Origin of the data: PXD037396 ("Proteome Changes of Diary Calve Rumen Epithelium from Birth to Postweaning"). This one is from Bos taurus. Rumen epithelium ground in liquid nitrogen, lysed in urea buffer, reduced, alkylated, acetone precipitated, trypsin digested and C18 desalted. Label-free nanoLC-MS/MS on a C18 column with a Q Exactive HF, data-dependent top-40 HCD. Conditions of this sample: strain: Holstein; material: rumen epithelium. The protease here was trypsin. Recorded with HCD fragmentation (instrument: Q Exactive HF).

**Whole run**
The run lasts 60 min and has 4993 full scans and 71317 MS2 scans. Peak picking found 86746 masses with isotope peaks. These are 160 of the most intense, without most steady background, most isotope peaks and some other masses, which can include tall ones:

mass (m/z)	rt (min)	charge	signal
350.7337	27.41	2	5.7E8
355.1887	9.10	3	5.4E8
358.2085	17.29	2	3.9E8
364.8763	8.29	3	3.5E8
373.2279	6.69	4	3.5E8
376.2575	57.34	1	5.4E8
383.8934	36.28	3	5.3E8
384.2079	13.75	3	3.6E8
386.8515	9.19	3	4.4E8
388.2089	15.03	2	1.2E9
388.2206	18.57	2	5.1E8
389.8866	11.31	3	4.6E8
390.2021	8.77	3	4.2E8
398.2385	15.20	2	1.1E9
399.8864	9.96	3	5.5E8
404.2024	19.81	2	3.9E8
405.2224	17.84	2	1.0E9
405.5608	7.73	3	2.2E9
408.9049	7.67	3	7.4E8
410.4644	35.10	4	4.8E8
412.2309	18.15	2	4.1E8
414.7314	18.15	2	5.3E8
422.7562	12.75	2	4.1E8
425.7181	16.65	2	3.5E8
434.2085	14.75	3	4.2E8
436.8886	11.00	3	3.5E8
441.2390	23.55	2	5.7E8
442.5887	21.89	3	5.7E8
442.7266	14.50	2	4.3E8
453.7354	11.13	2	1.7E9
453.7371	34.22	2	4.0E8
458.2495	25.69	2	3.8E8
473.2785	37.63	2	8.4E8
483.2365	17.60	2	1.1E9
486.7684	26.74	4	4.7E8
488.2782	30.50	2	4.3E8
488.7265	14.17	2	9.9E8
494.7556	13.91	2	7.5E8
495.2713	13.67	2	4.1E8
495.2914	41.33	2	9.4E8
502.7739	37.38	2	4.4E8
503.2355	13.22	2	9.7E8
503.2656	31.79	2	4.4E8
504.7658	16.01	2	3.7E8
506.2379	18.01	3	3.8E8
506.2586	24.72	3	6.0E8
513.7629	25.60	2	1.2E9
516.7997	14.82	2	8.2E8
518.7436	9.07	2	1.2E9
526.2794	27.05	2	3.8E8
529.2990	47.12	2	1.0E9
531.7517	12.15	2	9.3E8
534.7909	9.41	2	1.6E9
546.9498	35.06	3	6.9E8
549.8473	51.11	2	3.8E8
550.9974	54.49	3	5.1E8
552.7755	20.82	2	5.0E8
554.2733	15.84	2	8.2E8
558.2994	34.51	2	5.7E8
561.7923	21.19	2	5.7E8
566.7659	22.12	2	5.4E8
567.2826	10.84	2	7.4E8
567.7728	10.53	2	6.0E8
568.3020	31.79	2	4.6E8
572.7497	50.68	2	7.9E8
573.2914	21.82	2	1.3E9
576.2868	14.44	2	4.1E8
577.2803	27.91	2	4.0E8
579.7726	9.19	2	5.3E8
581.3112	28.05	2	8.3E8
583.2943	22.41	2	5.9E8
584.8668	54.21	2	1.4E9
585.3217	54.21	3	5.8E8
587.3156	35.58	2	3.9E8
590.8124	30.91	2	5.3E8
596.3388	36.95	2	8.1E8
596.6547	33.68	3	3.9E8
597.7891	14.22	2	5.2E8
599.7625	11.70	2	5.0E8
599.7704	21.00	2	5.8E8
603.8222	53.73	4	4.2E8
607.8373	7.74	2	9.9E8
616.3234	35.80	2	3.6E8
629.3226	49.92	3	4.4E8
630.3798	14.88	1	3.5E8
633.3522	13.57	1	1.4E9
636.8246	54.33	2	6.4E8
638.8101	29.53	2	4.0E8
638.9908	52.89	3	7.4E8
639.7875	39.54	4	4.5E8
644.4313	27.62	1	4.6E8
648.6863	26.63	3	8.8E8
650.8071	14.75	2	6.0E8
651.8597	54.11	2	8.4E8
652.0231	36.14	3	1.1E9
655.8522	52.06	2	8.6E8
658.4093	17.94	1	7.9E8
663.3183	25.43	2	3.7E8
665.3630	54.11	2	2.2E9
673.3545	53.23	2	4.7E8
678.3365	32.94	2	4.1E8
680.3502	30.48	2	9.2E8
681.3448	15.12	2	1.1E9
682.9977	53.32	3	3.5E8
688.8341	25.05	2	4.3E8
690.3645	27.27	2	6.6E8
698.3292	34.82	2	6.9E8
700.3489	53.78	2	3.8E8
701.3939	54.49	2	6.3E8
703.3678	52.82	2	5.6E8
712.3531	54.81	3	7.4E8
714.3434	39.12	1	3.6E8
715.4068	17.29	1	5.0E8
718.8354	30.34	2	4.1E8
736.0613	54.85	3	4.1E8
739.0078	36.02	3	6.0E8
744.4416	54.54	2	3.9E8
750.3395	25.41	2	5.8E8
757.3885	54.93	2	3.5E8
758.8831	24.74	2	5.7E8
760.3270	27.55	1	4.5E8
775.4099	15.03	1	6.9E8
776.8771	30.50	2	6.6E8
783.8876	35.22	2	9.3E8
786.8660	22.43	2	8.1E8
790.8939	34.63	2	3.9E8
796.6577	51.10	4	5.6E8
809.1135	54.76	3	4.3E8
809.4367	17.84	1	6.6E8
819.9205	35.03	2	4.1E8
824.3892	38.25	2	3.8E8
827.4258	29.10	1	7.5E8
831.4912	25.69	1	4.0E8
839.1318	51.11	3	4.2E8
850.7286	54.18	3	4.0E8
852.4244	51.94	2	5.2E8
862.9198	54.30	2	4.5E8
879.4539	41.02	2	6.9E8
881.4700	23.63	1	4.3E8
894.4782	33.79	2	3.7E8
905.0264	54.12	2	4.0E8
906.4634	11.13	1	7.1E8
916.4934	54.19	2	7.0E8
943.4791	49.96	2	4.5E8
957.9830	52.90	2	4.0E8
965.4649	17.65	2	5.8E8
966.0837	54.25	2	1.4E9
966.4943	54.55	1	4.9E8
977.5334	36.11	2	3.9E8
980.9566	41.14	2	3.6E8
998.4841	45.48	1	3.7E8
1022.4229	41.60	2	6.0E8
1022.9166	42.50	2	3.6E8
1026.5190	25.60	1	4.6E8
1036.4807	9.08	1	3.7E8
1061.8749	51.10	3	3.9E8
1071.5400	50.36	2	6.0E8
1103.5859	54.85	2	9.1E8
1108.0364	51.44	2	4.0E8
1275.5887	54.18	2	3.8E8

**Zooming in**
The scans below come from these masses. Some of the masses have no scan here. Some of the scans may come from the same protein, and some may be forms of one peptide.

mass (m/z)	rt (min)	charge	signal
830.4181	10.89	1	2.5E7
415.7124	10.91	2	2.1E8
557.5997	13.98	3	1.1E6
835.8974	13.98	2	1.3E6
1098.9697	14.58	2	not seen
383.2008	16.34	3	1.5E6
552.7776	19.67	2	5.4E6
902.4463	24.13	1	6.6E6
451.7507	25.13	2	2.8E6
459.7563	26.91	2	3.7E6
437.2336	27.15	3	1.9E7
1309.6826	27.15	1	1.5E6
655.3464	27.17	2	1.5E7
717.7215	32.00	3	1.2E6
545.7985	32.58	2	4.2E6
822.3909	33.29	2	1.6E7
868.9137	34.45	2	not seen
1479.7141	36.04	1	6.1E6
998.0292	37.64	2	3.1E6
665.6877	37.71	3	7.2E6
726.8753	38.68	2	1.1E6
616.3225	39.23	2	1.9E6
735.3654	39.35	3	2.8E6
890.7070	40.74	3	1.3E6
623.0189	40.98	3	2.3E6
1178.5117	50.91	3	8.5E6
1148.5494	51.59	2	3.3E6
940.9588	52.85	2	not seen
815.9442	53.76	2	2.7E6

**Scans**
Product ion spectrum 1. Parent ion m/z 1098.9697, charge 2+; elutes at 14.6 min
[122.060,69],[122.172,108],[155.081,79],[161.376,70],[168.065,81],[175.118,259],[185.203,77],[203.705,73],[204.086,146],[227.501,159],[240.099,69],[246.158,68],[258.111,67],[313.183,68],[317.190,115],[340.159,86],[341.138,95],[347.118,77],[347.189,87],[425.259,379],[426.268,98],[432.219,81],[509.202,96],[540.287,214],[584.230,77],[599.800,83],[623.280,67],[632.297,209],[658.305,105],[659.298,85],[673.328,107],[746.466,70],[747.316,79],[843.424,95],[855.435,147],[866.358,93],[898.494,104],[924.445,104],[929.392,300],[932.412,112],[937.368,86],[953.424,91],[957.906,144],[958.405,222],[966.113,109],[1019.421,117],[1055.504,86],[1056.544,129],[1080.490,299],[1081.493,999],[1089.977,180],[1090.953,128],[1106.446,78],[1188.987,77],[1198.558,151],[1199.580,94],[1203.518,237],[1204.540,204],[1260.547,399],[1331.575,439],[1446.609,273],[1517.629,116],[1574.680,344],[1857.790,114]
Call: GPQGPGEGADAGPSSGQDAEDAAR (99%)
Source protein: Epiplakin 1 (EPPK1, A0A3Q1LMV9)
Peak labels: y1 (175.118); y2 (246.158); y3 (317.190); y4 (432.219); y6 (632.297); y7 (747.316); y9 (932.412); y10 (1019.421); y12 (1203.518); y13 (1260.547); y14 (1331.575); y15 (1446.609); y16 (1517.629); y17 (1574.680); y20 (1857.790); y20^2+ (929.392); y21^2+ (957.906); b2 (155.081); b4 (340.159); b7 (623.280); b10 (866.358); precursor-H2O^2+ (1089.977); y21^2+ iso1 (958.405)

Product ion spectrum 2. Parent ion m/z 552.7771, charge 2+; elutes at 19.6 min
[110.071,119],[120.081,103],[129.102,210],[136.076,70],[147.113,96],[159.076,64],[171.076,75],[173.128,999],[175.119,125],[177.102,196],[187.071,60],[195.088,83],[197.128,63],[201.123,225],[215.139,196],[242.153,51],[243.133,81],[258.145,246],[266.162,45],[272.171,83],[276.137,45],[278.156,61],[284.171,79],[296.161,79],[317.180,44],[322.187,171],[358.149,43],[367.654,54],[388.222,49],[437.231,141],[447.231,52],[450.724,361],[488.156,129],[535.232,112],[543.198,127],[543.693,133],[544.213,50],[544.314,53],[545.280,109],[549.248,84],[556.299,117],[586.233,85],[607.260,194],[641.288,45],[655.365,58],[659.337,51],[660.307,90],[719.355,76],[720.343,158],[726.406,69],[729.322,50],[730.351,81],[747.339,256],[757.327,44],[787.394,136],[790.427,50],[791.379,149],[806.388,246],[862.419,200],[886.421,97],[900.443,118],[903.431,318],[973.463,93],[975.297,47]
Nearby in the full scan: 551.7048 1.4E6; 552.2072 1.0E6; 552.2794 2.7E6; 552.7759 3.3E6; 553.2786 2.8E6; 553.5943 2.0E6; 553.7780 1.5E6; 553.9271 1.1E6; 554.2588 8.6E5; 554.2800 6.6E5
Call: ELAALC[Carbamidomethyl]QSGR (99%)
Source protein: Epiplakin 1 (EPPK1, A0A3Q1LMV9)
Peak labels: y1 (175.119); y4 (447.231); y5 (607.260); y6 (720.343); y7 (791.379); y8 (862.419); b2 (243.133); b3-H2O (296.161); a2 (215.139)
Probably co-isolated: GHYNNVSC[Carbamidomethyl]AVFHPR (3+, m/z 553.26): b2 (195.088); y2 (272.171); b3 (358.149); y4 (556.299); b5 (586.233); y5 (655.365); y6 (726.406); y8 (973.463)

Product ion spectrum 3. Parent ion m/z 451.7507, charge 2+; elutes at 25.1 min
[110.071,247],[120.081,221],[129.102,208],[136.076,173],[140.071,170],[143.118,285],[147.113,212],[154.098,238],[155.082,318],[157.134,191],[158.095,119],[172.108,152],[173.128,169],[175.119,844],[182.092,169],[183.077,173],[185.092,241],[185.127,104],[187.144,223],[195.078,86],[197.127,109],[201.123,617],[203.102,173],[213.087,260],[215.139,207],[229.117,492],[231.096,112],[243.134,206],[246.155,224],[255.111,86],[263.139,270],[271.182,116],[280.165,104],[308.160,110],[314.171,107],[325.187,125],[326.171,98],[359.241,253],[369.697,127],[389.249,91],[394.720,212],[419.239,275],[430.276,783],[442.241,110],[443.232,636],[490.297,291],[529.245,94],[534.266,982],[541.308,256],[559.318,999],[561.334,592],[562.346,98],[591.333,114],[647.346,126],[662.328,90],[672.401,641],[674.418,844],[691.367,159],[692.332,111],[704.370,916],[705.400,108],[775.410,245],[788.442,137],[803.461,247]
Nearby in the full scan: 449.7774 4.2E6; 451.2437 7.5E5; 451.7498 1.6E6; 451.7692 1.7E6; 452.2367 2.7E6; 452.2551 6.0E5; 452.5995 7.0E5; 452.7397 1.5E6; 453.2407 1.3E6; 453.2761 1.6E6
Call: ETLEALAR (99%)
Source protein: Epiplakin 1 (EPPK1, A0A3Q1LMV9)
Peak labels: y1 (175.119); y2 (246.155); y3 (359.241); y4 (430.276); y5 (559.318); y5^2+ (280.165); y6 (672.401); b2 (231.096); y1-NH3 (158.095); y5-H2O (541.308); b2-H2O (213.087); b3-H2O (326.171); a2 (203.102); precursor-NH3^2+ (443.232); int LEA (314.171)

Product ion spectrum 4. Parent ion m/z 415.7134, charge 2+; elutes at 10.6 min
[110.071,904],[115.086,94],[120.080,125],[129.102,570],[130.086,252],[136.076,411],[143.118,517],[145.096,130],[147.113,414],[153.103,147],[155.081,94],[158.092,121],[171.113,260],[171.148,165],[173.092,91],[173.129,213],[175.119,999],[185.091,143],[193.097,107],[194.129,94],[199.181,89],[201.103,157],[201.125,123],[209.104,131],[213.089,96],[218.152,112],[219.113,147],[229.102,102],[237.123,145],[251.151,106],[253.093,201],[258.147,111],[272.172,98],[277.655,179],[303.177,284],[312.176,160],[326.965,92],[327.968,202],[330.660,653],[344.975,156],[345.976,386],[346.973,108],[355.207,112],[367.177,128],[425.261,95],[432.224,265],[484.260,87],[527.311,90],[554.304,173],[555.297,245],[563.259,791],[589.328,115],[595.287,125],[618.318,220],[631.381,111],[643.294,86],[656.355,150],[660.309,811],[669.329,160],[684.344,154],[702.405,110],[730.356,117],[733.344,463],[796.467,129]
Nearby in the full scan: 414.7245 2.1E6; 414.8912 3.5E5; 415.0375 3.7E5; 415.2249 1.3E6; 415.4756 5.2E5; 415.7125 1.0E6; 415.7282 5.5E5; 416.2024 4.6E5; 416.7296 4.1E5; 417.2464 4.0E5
Call: AVPMEQR (95%)
Source protein: Epiplakin 1 (EPPK1, A0A3Q1LMV9)
Peak labels: y1 (175.119); y2 (303.177); y3 (432.224); y4 (563.259); y5 (660.309); y5^2+ (330.660); b2 (171.113); y1-NH3 (158.092); b2-H2O (153.103); a2 (143.118)

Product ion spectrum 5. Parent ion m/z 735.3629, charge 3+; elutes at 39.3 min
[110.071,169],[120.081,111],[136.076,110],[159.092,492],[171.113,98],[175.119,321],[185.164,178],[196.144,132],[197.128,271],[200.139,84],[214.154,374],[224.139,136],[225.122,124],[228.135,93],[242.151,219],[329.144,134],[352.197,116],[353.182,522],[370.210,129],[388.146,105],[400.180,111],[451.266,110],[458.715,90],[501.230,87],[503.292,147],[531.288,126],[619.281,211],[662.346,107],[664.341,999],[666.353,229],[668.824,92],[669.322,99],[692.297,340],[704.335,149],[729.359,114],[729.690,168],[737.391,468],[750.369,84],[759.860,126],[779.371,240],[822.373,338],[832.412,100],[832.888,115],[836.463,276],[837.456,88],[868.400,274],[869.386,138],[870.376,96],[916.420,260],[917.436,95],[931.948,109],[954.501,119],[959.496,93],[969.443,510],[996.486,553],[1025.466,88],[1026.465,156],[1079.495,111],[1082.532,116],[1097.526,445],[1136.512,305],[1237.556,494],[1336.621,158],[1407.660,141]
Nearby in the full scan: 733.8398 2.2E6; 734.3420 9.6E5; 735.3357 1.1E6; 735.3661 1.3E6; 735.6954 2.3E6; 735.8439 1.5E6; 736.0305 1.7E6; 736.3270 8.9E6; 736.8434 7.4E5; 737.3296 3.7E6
Call: QLQVAEQAVTGYHDPFSGTR (99%)
Source protein: Epiplakin 1 (EPPK1, A0A3Q1LMV9)
Peak labels: y1 (175.119); y6 (664.341); y7 (779.371); y8 (916.420); y8^2+ (458.715); y9 (1079.495); y10 (1136.512); y11 (1237.556); y11^2+ (619.281); y12 (1336.621); y12^2+ (668.824); y13 (1407.660); y13^2+ (704.335); y15^2+ (832.888); y16^2+ (868.400); b2 (242.151); b3 (370.210); y14-NH3^2+ (759.860); b2-H2O (224.139); b2-NH3 (225.122); b3-H2O (352.197); b3-NH3 (353.182); b4-H2O (451.266); a2 (214.154); precursor-H2O^3+ (729.359); precursor-NH3^3+ (729.690); int VA (171.113); int QV-CO (200.139); int QV (228.135); int AEQ (329.144); int AEQA (400.180); imm H (110.071); imm F (120.081); imm Y (136.076); y12^2+ iso1 (669.322)
Probably co-isolated: DTGNLFC[Carbamidomethyl]TASIDR (2+, m/z 735.34): b4 (388.146); b5 (501.230); y6 (662.346); y7 (822.373); y8 (969.443); y9 (1082.532)

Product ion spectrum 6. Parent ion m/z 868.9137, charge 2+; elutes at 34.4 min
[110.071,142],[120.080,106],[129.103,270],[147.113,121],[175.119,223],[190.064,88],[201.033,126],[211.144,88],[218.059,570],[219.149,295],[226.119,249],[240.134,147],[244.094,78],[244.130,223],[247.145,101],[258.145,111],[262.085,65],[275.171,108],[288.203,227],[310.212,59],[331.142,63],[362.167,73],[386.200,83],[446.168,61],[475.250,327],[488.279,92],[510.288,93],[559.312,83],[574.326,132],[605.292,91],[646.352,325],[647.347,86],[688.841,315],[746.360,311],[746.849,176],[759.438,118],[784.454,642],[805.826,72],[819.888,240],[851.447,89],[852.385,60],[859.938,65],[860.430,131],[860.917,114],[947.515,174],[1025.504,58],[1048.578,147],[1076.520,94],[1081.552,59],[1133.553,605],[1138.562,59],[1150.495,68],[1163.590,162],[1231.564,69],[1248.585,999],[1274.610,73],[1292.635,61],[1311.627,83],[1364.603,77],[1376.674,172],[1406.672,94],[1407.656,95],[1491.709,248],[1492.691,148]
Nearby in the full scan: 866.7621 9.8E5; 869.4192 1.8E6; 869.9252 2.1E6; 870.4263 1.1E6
Call: GC[Carbamidomethyl]LDQDTYPLVAEQK (99%)
Source protein: Epiplakin 1 (EPPK1, A0A3Q1LMV9)
Peak labels: y1 (147.113); y2 (275.171); y4 (475.250); y5 (574.326); y7 (784.454); y8 (947.515); y9 (1048.578); y10 (1163.590); y12 (1406.672); b2 (218.059); b3 (331.142); b4 (446.168); y1-H2O (129.103); y2-NH3 (258.145); y3-H2O (386.200); y11-NH3 (1274.610); a2 (190.064); int PLV (310.212); int TYP (362.167); int PLVAE (510.288)

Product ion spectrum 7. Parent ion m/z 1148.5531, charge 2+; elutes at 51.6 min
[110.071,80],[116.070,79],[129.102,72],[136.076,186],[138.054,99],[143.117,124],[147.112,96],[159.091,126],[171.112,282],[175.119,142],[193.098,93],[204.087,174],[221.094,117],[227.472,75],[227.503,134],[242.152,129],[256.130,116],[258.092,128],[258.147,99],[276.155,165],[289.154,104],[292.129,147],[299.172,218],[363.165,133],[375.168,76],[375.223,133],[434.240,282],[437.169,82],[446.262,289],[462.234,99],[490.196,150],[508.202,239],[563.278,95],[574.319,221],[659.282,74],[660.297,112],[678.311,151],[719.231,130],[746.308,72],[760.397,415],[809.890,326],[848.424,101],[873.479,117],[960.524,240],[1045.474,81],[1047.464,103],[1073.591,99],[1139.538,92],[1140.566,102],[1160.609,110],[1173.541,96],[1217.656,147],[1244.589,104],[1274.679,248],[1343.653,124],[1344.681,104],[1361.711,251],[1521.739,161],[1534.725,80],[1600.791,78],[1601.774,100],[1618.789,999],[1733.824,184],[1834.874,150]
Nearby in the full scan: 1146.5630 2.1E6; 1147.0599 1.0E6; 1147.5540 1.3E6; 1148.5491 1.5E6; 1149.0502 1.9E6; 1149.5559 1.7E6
Call: AVAGYTDPC[Carbamidomethyl]SGGSLSLWQAVEK (99%)
Source protein: Epiplakin 1 (EPPK1, A0A3Q1LMV9)
Peak labels: y1 (147.112); y2 (276.155); y3 (375.223); y4 (446.262); y5 (574.319); y6 (760.397); y7 (873.479); y8 (960.524); y9 (1073.591); y10 (1160.609); y11 (1217.656); y12 (1274.679); y13 (1361.711); y14 (1521.739); y15 (1618.789); y15^2+ (809.890); y16 (1733.824); y17 (1834.874); b2 (171.112); b3 (242.152); b4 (299.172); b5 (462.234); b6 (563.278); b7 (678.311); y1-H2O (129.102); y2-H2O (258.147); y13-NH3 (1344.681); y15-H2O (1600.791); y15-NH3 (1601.774); b7-H2O (660.297); a2 (143.117); a5 (434.240); precursor-H2O^2+ (1139.538); int GY-CO (193.098); int GY (221.094); int PC[Carbamidomethyl] (258.092); int AGY (292.129); int GYTD (437.169); imm Y (136.076); imm W (159.091)

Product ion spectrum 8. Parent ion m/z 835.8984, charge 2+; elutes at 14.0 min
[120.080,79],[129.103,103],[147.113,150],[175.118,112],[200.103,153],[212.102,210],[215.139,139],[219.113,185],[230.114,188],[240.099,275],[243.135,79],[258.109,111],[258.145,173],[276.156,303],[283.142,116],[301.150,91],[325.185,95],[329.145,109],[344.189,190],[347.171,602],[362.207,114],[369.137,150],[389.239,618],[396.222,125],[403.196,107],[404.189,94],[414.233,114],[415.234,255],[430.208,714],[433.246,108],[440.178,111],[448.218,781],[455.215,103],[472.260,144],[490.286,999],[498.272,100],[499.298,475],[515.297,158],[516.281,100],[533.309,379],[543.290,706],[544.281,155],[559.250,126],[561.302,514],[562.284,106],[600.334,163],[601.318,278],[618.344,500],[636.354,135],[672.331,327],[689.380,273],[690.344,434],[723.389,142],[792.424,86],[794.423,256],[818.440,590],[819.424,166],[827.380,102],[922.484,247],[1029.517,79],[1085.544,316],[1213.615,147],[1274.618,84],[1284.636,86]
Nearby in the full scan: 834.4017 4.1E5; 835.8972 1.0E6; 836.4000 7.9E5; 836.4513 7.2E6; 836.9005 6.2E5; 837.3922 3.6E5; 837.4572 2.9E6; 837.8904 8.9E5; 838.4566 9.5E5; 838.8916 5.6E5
Call: EQEAQYQASHPNLR (99%)
Source protein: Synaptosomal-associated protein 29 (SNAP29, Q0II86)
Peak labels: y1 (175.118); y4 (499.298); y5 (636.354); y6 (723.389); y7 (794.423); y8 (922.484); y9 (1085.544); y10 (1213.615); y11 (1284.636); b2 (258.109); b2-H2O (240.099); b3-H2O (369.137); b4-H2O (440.178); a2 (230.114); precursor-NH3^2+ (827.380)

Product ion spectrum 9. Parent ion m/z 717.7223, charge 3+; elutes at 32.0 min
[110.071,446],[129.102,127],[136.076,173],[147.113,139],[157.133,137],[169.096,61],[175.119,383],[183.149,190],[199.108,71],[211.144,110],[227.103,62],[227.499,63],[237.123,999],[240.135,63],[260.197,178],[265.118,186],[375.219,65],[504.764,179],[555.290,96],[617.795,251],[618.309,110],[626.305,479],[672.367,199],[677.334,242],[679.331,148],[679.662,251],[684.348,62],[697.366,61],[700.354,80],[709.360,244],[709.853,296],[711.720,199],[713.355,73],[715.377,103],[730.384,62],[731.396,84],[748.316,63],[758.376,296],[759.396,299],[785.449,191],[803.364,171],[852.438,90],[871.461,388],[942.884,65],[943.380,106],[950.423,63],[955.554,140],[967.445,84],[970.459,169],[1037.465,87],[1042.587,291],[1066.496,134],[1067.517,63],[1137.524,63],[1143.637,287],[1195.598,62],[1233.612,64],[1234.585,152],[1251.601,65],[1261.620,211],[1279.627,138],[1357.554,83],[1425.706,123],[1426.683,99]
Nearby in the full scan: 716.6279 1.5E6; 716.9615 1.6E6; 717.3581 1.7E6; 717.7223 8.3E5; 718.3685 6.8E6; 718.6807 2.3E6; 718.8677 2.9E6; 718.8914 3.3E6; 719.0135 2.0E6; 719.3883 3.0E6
Call: RQVSASELHTSGILGPETLR (90%)
Source protein: Epiplakin 1 (EPPK1, A0A3Q1LMV9)
Peak labels: y1 (175.119); y6 (672.367); y7 (785.449); y9 (955.554); y10 (1042.587); y11 (1143.637); b7 (758.376); b8 (871.461); b9^2+ (504.764); b10^2+ (555.290); b12-H2O^2+ (618.309); b14-H2O^2+ (731.396); a7 (730.384); precursor-H2O^3+ (711.720); imm H (110.071)

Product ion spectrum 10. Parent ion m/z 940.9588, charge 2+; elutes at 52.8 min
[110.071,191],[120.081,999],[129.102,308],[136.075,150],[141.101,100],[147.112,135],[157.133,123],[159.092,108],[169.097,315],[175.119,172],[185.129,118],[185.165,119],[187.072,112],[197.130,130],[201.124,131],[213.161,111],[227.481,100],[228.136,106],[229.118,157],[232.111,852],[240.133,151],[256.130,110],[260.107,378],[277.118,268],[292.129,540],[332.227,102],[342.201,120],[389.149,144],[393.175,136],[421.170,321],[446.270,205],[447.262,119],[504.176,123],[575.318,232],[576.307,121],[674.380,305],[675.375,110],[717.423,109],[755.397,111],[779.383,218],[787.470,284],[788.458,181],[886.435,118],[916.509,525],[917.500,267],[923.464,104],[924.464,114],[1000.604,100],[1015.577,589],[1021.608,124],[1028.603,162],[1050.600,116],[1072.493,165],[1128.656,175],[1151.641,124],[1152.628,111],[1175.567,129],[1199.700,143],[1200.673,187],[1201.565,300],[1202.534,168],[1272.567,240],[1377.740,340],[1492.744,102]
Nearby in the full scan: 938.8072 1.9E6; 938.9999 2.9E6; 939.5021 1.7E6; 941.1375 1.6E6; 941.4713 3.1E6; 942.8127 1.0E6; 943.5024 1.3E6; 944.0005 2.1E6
Call: C[Carbamidomethyl]VEDPETGLYMLQVVK (90%)
Source protein: Epiplakin 1 (EPPK1, A0A3Q1LMV9)
Peak labels: y1 (147.112); y6 (717.423); y9 (1050.600); y10 (1151.641); y12 (1377.740); y13 (1492.744); b2 (260.107); b3 (389.149); b4 (504.176); y1-H2O (129.102); a2 (232.111); imm Y (136.075)

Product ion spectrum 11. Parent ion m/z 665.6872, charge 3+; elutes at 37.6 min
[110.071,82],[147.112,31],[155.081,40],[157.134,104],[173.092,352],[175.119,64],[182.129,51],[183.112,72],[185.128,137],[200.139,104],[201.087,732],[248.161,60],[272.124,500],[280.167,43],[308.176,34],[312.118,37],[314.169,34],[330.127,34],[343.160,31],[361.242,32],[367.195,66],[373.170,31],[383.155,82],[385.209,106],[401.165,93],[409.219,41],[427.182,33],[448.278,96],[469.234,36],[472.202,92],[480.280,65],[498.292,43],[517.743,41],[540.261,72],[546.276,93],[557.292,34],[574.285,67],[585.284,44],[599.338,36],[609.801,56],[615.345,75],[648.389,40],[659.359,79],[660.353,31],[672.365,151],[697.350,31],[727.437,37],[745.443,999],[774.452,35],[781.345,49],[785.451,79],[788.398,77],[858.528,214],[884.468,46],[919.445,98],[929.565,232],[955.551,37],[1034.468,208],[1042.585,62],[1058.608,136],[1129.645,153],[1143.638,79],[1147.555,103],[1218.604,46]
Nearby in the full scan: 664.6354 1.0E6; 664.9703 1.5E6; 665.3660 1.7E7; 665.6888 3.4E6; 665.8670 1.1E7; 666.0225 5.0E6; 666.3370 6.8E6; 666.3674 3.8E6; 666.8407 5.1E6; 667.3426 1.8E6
Compared with scan 9, the neutral mass is about 156.11 Da lighter. Shared peaks include that scan's y1, y6, y7, y9, y10 and y11.
Call: QVSASELHTSGILGPETLR (90%)
Source protein: Epiplakin 1 (EPPK1, A0A3Q1LMV9)
Peak labels: y1 (175.119); y5 (615.345); y5^2+ (308.176); y6 (672.365); y7 (785.451); y9 (955.551); y10 (1042.585); y11 (1143.638); y17^2+ (884.468); b7-H2O (697.350); b11-H2O^2+ (540.261); a2 (200.139); imm H (110.071)
Probably co-isolated: AEAEALPSLSITK (2+, m/z 665.37): y1 (147.112); b2 (201.087); y2 (248.161); b3 (272.124); y3 (361.242); b4 (401.165); y4 (448.278); b5 (472.202); b6 (585.284); y6 (648.389); y7 (745.443); y8 (858.528); y9 (929.565); y10 (1058.608); y11 (1129.645)

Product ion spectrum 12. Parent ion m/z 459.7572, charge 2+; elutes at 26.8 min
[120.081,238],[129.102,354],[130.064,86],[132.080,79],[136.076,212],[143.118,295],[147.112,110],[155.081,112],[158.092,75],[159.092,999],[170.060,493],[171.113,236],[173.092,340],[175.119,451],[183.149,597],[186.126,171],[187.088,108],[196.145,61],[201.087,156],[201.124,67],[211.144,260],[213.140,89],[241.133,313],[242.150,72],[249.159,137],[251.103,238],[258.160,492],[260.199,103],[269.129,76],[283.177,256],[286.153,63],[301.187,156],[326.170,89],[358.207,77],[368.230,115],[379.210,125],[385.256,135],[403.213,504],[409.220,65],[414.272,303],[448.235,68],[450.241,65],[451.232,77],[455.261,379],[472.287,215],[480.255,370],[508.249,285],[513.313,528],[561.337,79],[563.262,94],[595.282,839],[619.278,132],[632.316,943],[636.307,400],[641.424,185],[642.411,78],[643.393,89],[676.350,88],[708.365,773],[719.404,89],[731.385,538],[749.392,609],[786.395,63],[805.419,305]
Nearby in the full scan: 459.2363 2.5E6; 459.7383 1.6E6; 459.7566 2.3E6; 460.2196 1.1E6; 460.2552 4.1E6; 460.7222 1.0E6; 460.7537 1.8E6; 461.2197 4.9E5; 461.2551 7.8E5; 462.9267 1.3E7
Call: LPLDAAYR (99%)
Source protein: Epiplakin 1 (EPPK1, A0A3Q1LMV9)
Peak labels: y1 (175.119); y3 (409.220); y4 (480.255); y5 (595.282); y6 (708.365); y7 (805.419); y7^2+ (403.213); b2 (211.144); y1-NH3 (158.092); a2 (183.149); int PLD (326.170); imm Y (136.076)
Probably co-isolated: WVC[Carbamidomethyl]SPLR (2+, m/z 459.24): b2 (286.153); y3 (385.256); y4 (472.287); y5 (632.316); y6 (731.385)

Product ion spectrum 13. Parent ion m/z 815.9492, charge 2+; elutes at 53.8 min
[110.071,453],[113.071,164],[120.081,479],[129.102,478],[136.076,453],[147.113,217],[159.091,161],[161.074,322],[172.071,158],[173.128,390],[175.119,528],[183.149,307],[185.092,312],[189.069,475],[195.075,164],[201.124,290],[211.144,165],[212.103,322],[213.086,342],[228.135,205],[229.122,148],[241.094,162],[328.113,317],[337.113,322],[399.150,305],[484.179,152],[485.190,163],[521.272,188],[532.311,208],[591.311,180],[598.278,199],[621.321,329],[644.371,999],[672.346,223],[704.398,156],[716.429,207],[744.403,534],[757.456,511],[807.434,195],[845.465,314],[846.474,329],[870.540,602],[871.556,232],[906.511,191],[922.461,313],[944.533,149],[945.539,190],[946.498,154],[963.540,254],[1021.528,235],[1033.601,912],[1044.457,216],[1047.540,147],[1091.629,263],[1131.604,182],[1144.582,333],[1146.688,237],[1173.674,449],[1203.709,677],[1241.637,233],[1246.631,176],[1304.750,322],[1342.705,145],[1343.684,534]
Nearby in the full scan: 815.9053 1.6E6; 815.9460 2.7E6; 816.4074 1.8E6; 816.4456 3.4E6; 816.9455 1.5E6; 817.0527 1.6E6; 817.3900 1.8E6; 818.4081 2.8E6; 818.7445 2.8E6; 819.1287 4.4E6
Call: DPNTGLYLLPLTSAR (99%)
Source protein: Epiplakin 1 (EPPK1, A0A3Q1LMV9)
Peak labels: y1 (175.119); y6 (644.371); y7 (757.456); y8 (870.540); y9 (1033.601); y10 (1146.688); y11 (1203.709); y12 (1304.750); b2 (213.086); b6 (598.278); b2-H2O (195.075); a2 (185.092); precursor-NH3^2+ (807.434); imm Y (136.076)

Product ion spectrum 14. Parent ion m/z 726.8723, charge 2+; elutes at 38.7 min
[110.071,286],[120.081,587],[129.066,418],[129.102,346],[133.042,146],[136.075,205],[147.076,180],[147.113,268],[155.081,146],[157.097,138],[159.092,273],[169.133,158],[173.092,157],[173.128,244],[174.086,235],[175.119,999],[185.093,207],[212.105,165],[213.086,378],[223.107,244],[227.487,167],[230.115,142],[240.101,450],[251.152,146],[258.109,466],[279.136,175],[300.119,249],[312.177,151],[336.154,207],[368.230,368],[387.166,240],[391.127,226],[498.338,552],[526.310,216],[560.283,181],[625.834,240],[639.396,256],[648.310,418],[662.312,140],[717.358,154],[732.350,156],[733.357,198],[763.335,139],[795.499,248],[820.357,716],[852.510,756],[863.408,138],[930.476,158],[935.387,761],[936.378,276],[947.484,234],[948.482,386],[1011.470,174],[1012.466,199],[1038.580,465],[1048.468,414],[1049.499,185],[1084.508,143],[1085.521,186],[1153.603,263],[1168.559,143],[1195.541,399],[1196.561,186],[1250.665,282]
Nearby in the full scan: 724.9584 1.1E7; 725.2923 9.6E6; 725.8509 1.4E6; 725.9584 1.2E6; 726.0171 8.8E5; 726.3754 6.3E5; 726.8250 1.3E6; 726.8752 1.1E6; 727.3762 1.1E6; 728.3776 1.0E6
Call: NSPDWGGVITLHR picked at isotope +1 (95%)
Source protein: Alanyl-tRNA editing protein Aarsd1 (AARSD1, Q32LK1)
Peak labels: y1 (175.119); y2 (312.177); y4 (526.310); y5 (639.396); y7 (795.499); y8 (852.510); y9 (1038.580); y10 (1153.603); y11 (1250.665); y11^2+ (625.834); a2 (174.086); precursor-H2O^2+ (717.358); int SPD (300.119); imm H (110.071); imm W (159.092)

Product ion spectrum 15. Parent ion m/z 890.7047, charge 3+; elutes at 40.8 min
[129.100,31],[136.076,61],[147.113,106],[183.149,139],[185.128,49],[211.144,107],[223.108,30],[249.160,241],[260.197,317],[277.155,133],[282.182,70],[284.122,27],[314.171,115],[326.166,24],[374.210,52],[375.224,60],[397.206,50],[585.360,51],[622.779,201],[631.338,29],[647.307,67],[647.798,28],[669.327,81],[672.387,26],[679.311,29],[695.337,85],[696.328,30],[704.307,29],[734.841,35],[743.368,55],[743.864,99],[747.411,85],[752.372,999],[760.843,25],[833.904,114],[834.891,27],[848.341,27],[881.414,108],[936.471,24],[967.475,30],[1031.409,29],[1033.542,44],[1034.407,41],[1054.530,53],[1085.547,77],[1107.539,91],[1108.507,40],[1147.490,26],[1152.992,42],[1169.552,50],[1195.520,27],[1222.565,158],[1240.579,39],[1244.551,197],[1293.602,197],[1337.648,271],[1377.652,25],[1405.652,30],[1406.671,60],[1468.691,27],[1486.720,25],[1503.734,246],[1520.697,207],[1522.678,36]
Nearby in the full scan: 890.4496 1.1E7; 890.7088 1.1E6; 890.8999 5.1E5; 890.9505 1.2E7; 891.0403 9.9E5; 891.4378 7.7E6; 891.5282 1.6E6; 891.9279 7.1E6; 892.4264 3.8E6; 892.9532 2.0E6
Call: SYNPFDEDAEDEDARPAPWSDSR picked at isotope +1 (55%) or SYN[Deamidated]PFDEDAEDEDARPAPWSDSR (5%) or something unlisted (40%)
A deamidated peptide is hard to tell from a heavier isotope of the unmodified one.
Source protein: Synaptosomal-associated protein 29 (SNAP29, Q0II86), if the peptide is right
Peak labels under the best match: y20^2+ (1152.992); y11-NH3 (1240.579); a2 (223.108); imm Y (136.076)

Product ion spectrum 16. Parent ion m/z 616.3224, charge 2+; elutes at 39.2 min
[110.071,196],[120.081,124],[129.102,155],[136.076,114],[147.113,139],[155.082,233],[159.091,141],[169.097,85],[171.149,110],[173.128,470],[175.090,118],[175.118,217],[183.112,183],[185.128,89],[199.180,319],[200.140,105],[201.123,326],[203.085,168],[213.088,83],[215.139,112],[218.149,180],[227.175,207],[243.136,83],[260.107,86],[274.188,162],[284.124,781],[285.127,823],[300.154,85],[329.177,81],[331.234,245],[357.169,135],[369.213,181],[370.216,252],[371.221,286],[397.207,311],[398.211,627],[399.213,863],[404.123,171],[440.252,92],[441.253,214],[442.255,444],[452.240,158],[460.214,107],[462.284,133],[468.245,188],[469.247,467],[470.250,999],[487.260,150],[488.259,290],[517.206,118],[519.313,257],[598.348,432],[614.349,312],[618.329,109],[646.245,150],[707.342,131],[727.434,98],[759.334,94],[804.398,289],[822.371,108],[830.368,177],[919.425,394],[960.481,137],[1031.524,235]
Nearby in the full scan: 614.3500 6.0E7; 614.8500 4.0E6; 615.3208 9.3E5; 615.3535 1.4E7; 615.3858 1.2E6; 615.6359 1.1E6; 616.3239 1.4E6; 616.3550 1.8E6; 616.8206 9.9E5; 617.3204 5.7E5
Call: SIAGVWVEASGR (99%)
Source protein: Epiplakin 1 (EPPK1, A0A3Q1LMV9)
Peak labels: y1 (175.118); y6 (618.329); y7 (804.398); y8^2+ (452.240); y9 (960.481); y10 (1031.524); b2 (201.123); b4 (329.177); b2-H2O (183.112); a2 (173.128); imm W (159.091)

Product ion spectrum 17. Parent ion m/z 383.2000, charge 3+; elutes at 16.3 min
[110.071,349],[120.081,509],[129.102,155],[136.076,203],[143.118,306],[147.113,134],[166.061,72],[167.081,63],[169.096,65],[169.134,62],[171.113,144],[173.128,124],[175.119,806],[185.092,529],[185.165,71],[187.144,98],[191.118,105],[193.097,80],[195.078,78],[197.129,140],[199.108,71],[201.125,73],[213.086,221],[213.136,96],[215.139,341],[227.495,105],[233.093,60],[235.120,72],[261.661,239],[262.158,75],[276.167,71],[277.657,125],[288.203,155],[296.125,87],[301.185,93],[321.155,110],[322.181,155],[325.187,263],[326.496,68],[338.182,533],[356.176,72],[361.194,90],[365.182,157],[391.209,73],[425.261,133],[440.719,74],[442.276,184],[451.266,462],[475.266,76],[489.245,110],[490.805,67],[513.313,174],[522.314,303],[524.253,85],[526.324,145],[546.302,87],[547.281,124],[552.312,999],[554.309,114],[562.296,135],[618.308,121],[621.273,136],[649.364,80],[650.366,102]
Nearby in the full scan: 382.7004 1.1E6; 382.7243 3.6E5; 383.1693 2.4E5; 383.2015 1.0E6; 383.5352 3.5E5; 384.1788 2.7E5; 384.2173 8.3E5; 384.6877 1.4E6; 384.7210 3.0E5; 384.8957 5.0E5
Call: GLPDDHAGPIR (99%)
Source protein: Alanyl-tRNA editing protein Aarsd1 (AARSD1, Q32LK1)
Peak labels: y1 (175.119); y2 (288.203); y4 (442.276); y5 (513.313); y6 (650.366); y8^2+ (440.719); y9^2+ (489.245); y9^3+ (326.496); b2 (171.113); b4-H2O (365.182); a2 (143.118); imm H (110.071)

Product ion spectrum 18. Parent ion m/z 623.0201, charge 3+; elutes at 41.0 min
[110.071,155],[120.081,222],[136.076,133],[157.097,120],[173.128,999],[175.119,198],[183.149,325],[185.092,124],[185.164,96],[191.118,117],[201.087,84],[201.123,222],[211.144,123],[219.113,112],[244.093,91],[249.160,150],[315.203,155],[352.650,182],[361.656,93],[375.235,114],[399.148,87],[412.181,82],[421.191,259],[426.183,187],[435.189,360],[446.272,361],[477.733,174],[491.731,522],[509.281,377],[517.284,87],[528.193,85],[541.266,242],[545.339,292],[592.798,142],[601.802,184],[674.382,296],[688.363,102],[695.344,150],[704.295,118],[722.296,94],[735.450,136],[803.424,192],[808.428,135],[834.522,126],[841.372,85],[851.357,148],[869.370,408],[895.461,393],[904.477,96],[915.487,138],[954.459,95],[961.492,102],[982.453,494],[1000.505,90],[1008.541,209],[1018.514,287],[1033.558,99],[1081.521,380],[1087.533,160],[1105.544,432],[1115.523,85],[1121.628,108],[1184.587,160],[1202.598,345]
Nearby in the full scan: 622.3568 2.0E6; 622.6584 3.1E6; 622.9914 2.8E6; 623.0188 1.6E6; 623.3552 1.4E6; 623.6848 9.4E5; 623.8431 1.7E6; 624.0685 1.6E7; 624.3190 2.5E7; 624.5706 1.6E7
Call: YLQGTGSVAGVVLLPAGHK (60%) or something unlisted (40%)
Source protein: Epiplakin 1 (EPPK1, A0A3Q1LMV9), if the peptide is right
Peak labels: y5 (509.281); y7 (735.450); y8 (834.522); a2 (249.160); imm H (110.071); imm Y (136.076)
Probably co-isolated: SLQDTAELLSLENHPAK (3+, m/z 622.66): b2 (201.123); y3 (315.203); y6 (695.344); y7 (808.428); y8 (895.461); y9 (1008.541); y10 (1121.628)

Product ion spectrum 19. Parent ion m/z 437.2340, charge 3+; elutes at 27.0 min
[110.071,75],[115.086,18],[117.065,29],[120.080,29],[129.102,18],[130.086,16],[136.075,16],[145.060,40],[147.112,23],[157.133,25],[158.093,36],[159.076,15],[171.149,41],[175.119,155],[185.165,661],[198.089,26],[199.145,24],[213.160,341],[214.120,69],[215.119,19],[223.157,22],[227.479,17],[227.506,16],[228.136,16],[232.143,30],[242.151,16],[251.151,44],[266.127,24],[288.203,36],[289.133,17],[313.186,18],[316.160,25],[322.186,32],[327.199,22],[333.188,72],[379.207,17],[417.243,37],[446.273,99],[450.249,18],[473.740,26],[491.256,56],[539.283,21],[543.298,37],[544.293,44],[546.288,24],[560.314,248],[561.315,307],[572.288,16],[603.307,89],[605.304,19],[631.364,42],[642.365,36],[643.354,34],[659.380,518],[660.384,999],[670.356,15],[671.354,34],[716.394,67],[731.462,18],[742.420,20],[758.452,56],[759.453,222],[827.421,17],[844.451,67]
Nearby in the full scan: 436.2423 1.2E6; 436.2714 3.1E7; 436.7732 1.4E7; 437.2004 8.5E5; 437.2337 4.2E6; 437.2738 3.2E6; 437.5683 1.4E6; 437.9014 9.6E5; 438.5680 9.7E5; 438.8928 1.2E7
Call: GSALHQLGEELR (90%)
Source protein: Epiplakin 1 (EPPK1, A0A3Q1LMV9)
Peak labels: y1 (175.119); y2 (288.203); y3 (417.243); y4 (546.288); y5 (603.307); y6 (716.394); y7 (844.451); y8^2+ (491.256); b2 (145.060); y1-NH3 (158.093); y7-NH3 (827.421); y9-NH3^2+ (539.283); b3-H2O (198.089); a2 (117.065); imm H (110.071)

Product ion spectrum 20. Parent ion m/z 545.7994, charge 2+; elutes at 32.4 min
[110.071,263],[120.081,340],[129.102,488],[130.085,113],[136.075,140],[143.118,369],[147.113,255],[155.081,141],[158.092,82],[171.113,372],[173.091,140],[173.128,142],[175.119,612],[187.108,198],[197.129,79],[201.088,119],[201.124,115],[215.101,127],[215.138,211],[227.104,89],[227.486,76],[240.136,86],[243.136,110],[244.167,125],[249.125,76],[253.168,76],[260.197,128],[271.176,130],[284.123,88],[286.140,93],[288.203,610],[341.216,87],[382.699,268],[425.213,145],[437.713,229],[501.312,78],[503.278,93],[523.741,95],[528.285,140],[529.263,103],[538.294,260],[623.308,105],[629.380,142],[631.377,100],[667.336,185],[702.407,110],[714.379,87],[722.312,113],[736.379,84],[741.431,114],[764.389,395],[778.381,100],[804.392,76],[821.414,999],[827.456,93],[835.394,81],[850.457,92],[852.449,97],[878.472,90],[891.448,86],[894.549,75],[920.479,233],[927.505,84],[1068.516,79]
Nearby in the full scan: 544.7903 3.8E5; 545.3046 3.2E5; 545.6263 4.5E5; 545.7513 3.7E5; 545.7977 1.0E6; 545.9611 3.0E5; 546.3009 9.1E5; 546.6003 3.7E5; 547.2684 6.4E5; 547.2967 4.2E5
Call: GLVGPELYSR (99%)
Source protein: Epiplakin 1 (EPPK1, A0A3Q1LMV9)
Peak labels: y1 (175.119); y3 (425.213); y4 (538.294); y5 (667.336); y6 (764.389); y6^2+ (382.699); y7 (821.414); y8 (920.479); b2 (171.113); y1-NH3 (158.092); y7-NH3 (804.392); a2 (143.118); int GPE (284.123); imm Y (136.075)

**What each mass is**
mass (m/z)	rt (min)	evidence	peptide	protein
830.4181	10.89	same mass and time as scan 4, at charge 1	AVPMEQR	EPPK1
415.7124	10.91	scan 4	AVPMEQR	EPPK1
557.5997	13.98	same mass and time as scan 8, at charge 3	EQEAQYQASHPNLR	SNAP29
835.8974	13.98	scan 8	EQEAQYQASHPNLR	SNAP29
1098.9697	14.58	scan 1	GPQGPGEGADAGPSSGQDAEDAAR	EPPK1
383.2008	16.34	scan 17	GLPDDHAGPIR	AARSD1
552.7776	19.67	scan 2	ELAALC[Carbamidomethyl]QSGR	EPPK1
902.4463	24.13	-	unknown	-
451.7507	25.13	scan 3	ETLEALAR	EPPK1
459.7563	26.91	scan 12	LPLDAAYR	EPPK1
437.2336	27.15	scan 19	GSALHQLGEELR	EPPK1
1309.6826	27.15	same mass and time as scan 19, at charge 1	GSALHQLGEELR	EPPK1
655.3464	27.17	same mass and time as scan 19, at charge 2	GSALHQLGEELR	EPPK1
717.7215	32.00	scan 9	RQVSASELHTSGILGPETLR	EPPK1
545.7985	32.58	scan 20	GLVGPELYSR	EPPK1
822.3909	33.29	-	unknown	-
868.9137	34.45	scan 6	GC[Carbamidomethyl]LDQDTYPLVAEQK	EPPK1
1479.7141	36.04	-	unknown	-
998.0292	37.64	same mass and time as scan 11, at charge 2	QVSASELHTSGILGPETLR	EPPK1
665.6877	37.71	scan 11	QVSASELHTSGILGPETLR	EPPK1
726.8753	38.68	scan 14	NSPDWGGVITLHR picked at isotope +1	AARSD1
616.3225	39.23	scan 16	SIAGVWVEASGR	EPPK1
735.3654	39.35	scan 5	QLQVAEQAVTGYHDPFSGTR	EPPK1
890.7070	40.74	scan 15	SYNPFDEDAEDEDARPAPWSDSR picked at isotope +1 (uncertain)	SNAP29, if the peptide is right
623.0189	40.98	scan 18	YLQGTGSVAGVVLLPAGHK (uncertain)	EPPK1, if the peptide is right
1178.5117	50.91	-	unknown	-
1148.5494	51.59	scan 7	AVAGYTDPC[Carbamidomethyl]SGGSLSLWQAVEK	EPPK1
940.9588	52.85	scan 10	C[Carbamidomethyl]VEDPETGLYMLQVVK	EPPK1
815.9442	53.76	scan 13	DPNTGLYLLPLTSAR	EPPK1

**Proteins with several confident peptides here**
- Scans 1, 2, 3, 4, 5, 6, 7, 9, 10, 11, 12, 13, 16, 19 and 20: 15 peptides of Epiplakin 1 (EPPK1, A0A3Q1LMV9). These scans cover residues 41-52, 354-373, 518-524, 788-802, 991-1000, 1216-1223, 1322-1343, 1484-1493, 1745-1760, 2023-2030, 2032-2046, 2419-2430, 2588-2611 and 2693-2712 of its 3449 residues. Scan 18 may belong here too.
- Scans 14 and 17: 2 peptides of Alanyl-tRNA editing protein Aarsd1 (AARSD1, Q32LK1). These scans cover residues 187-197 and 306-318 of its 444 residues.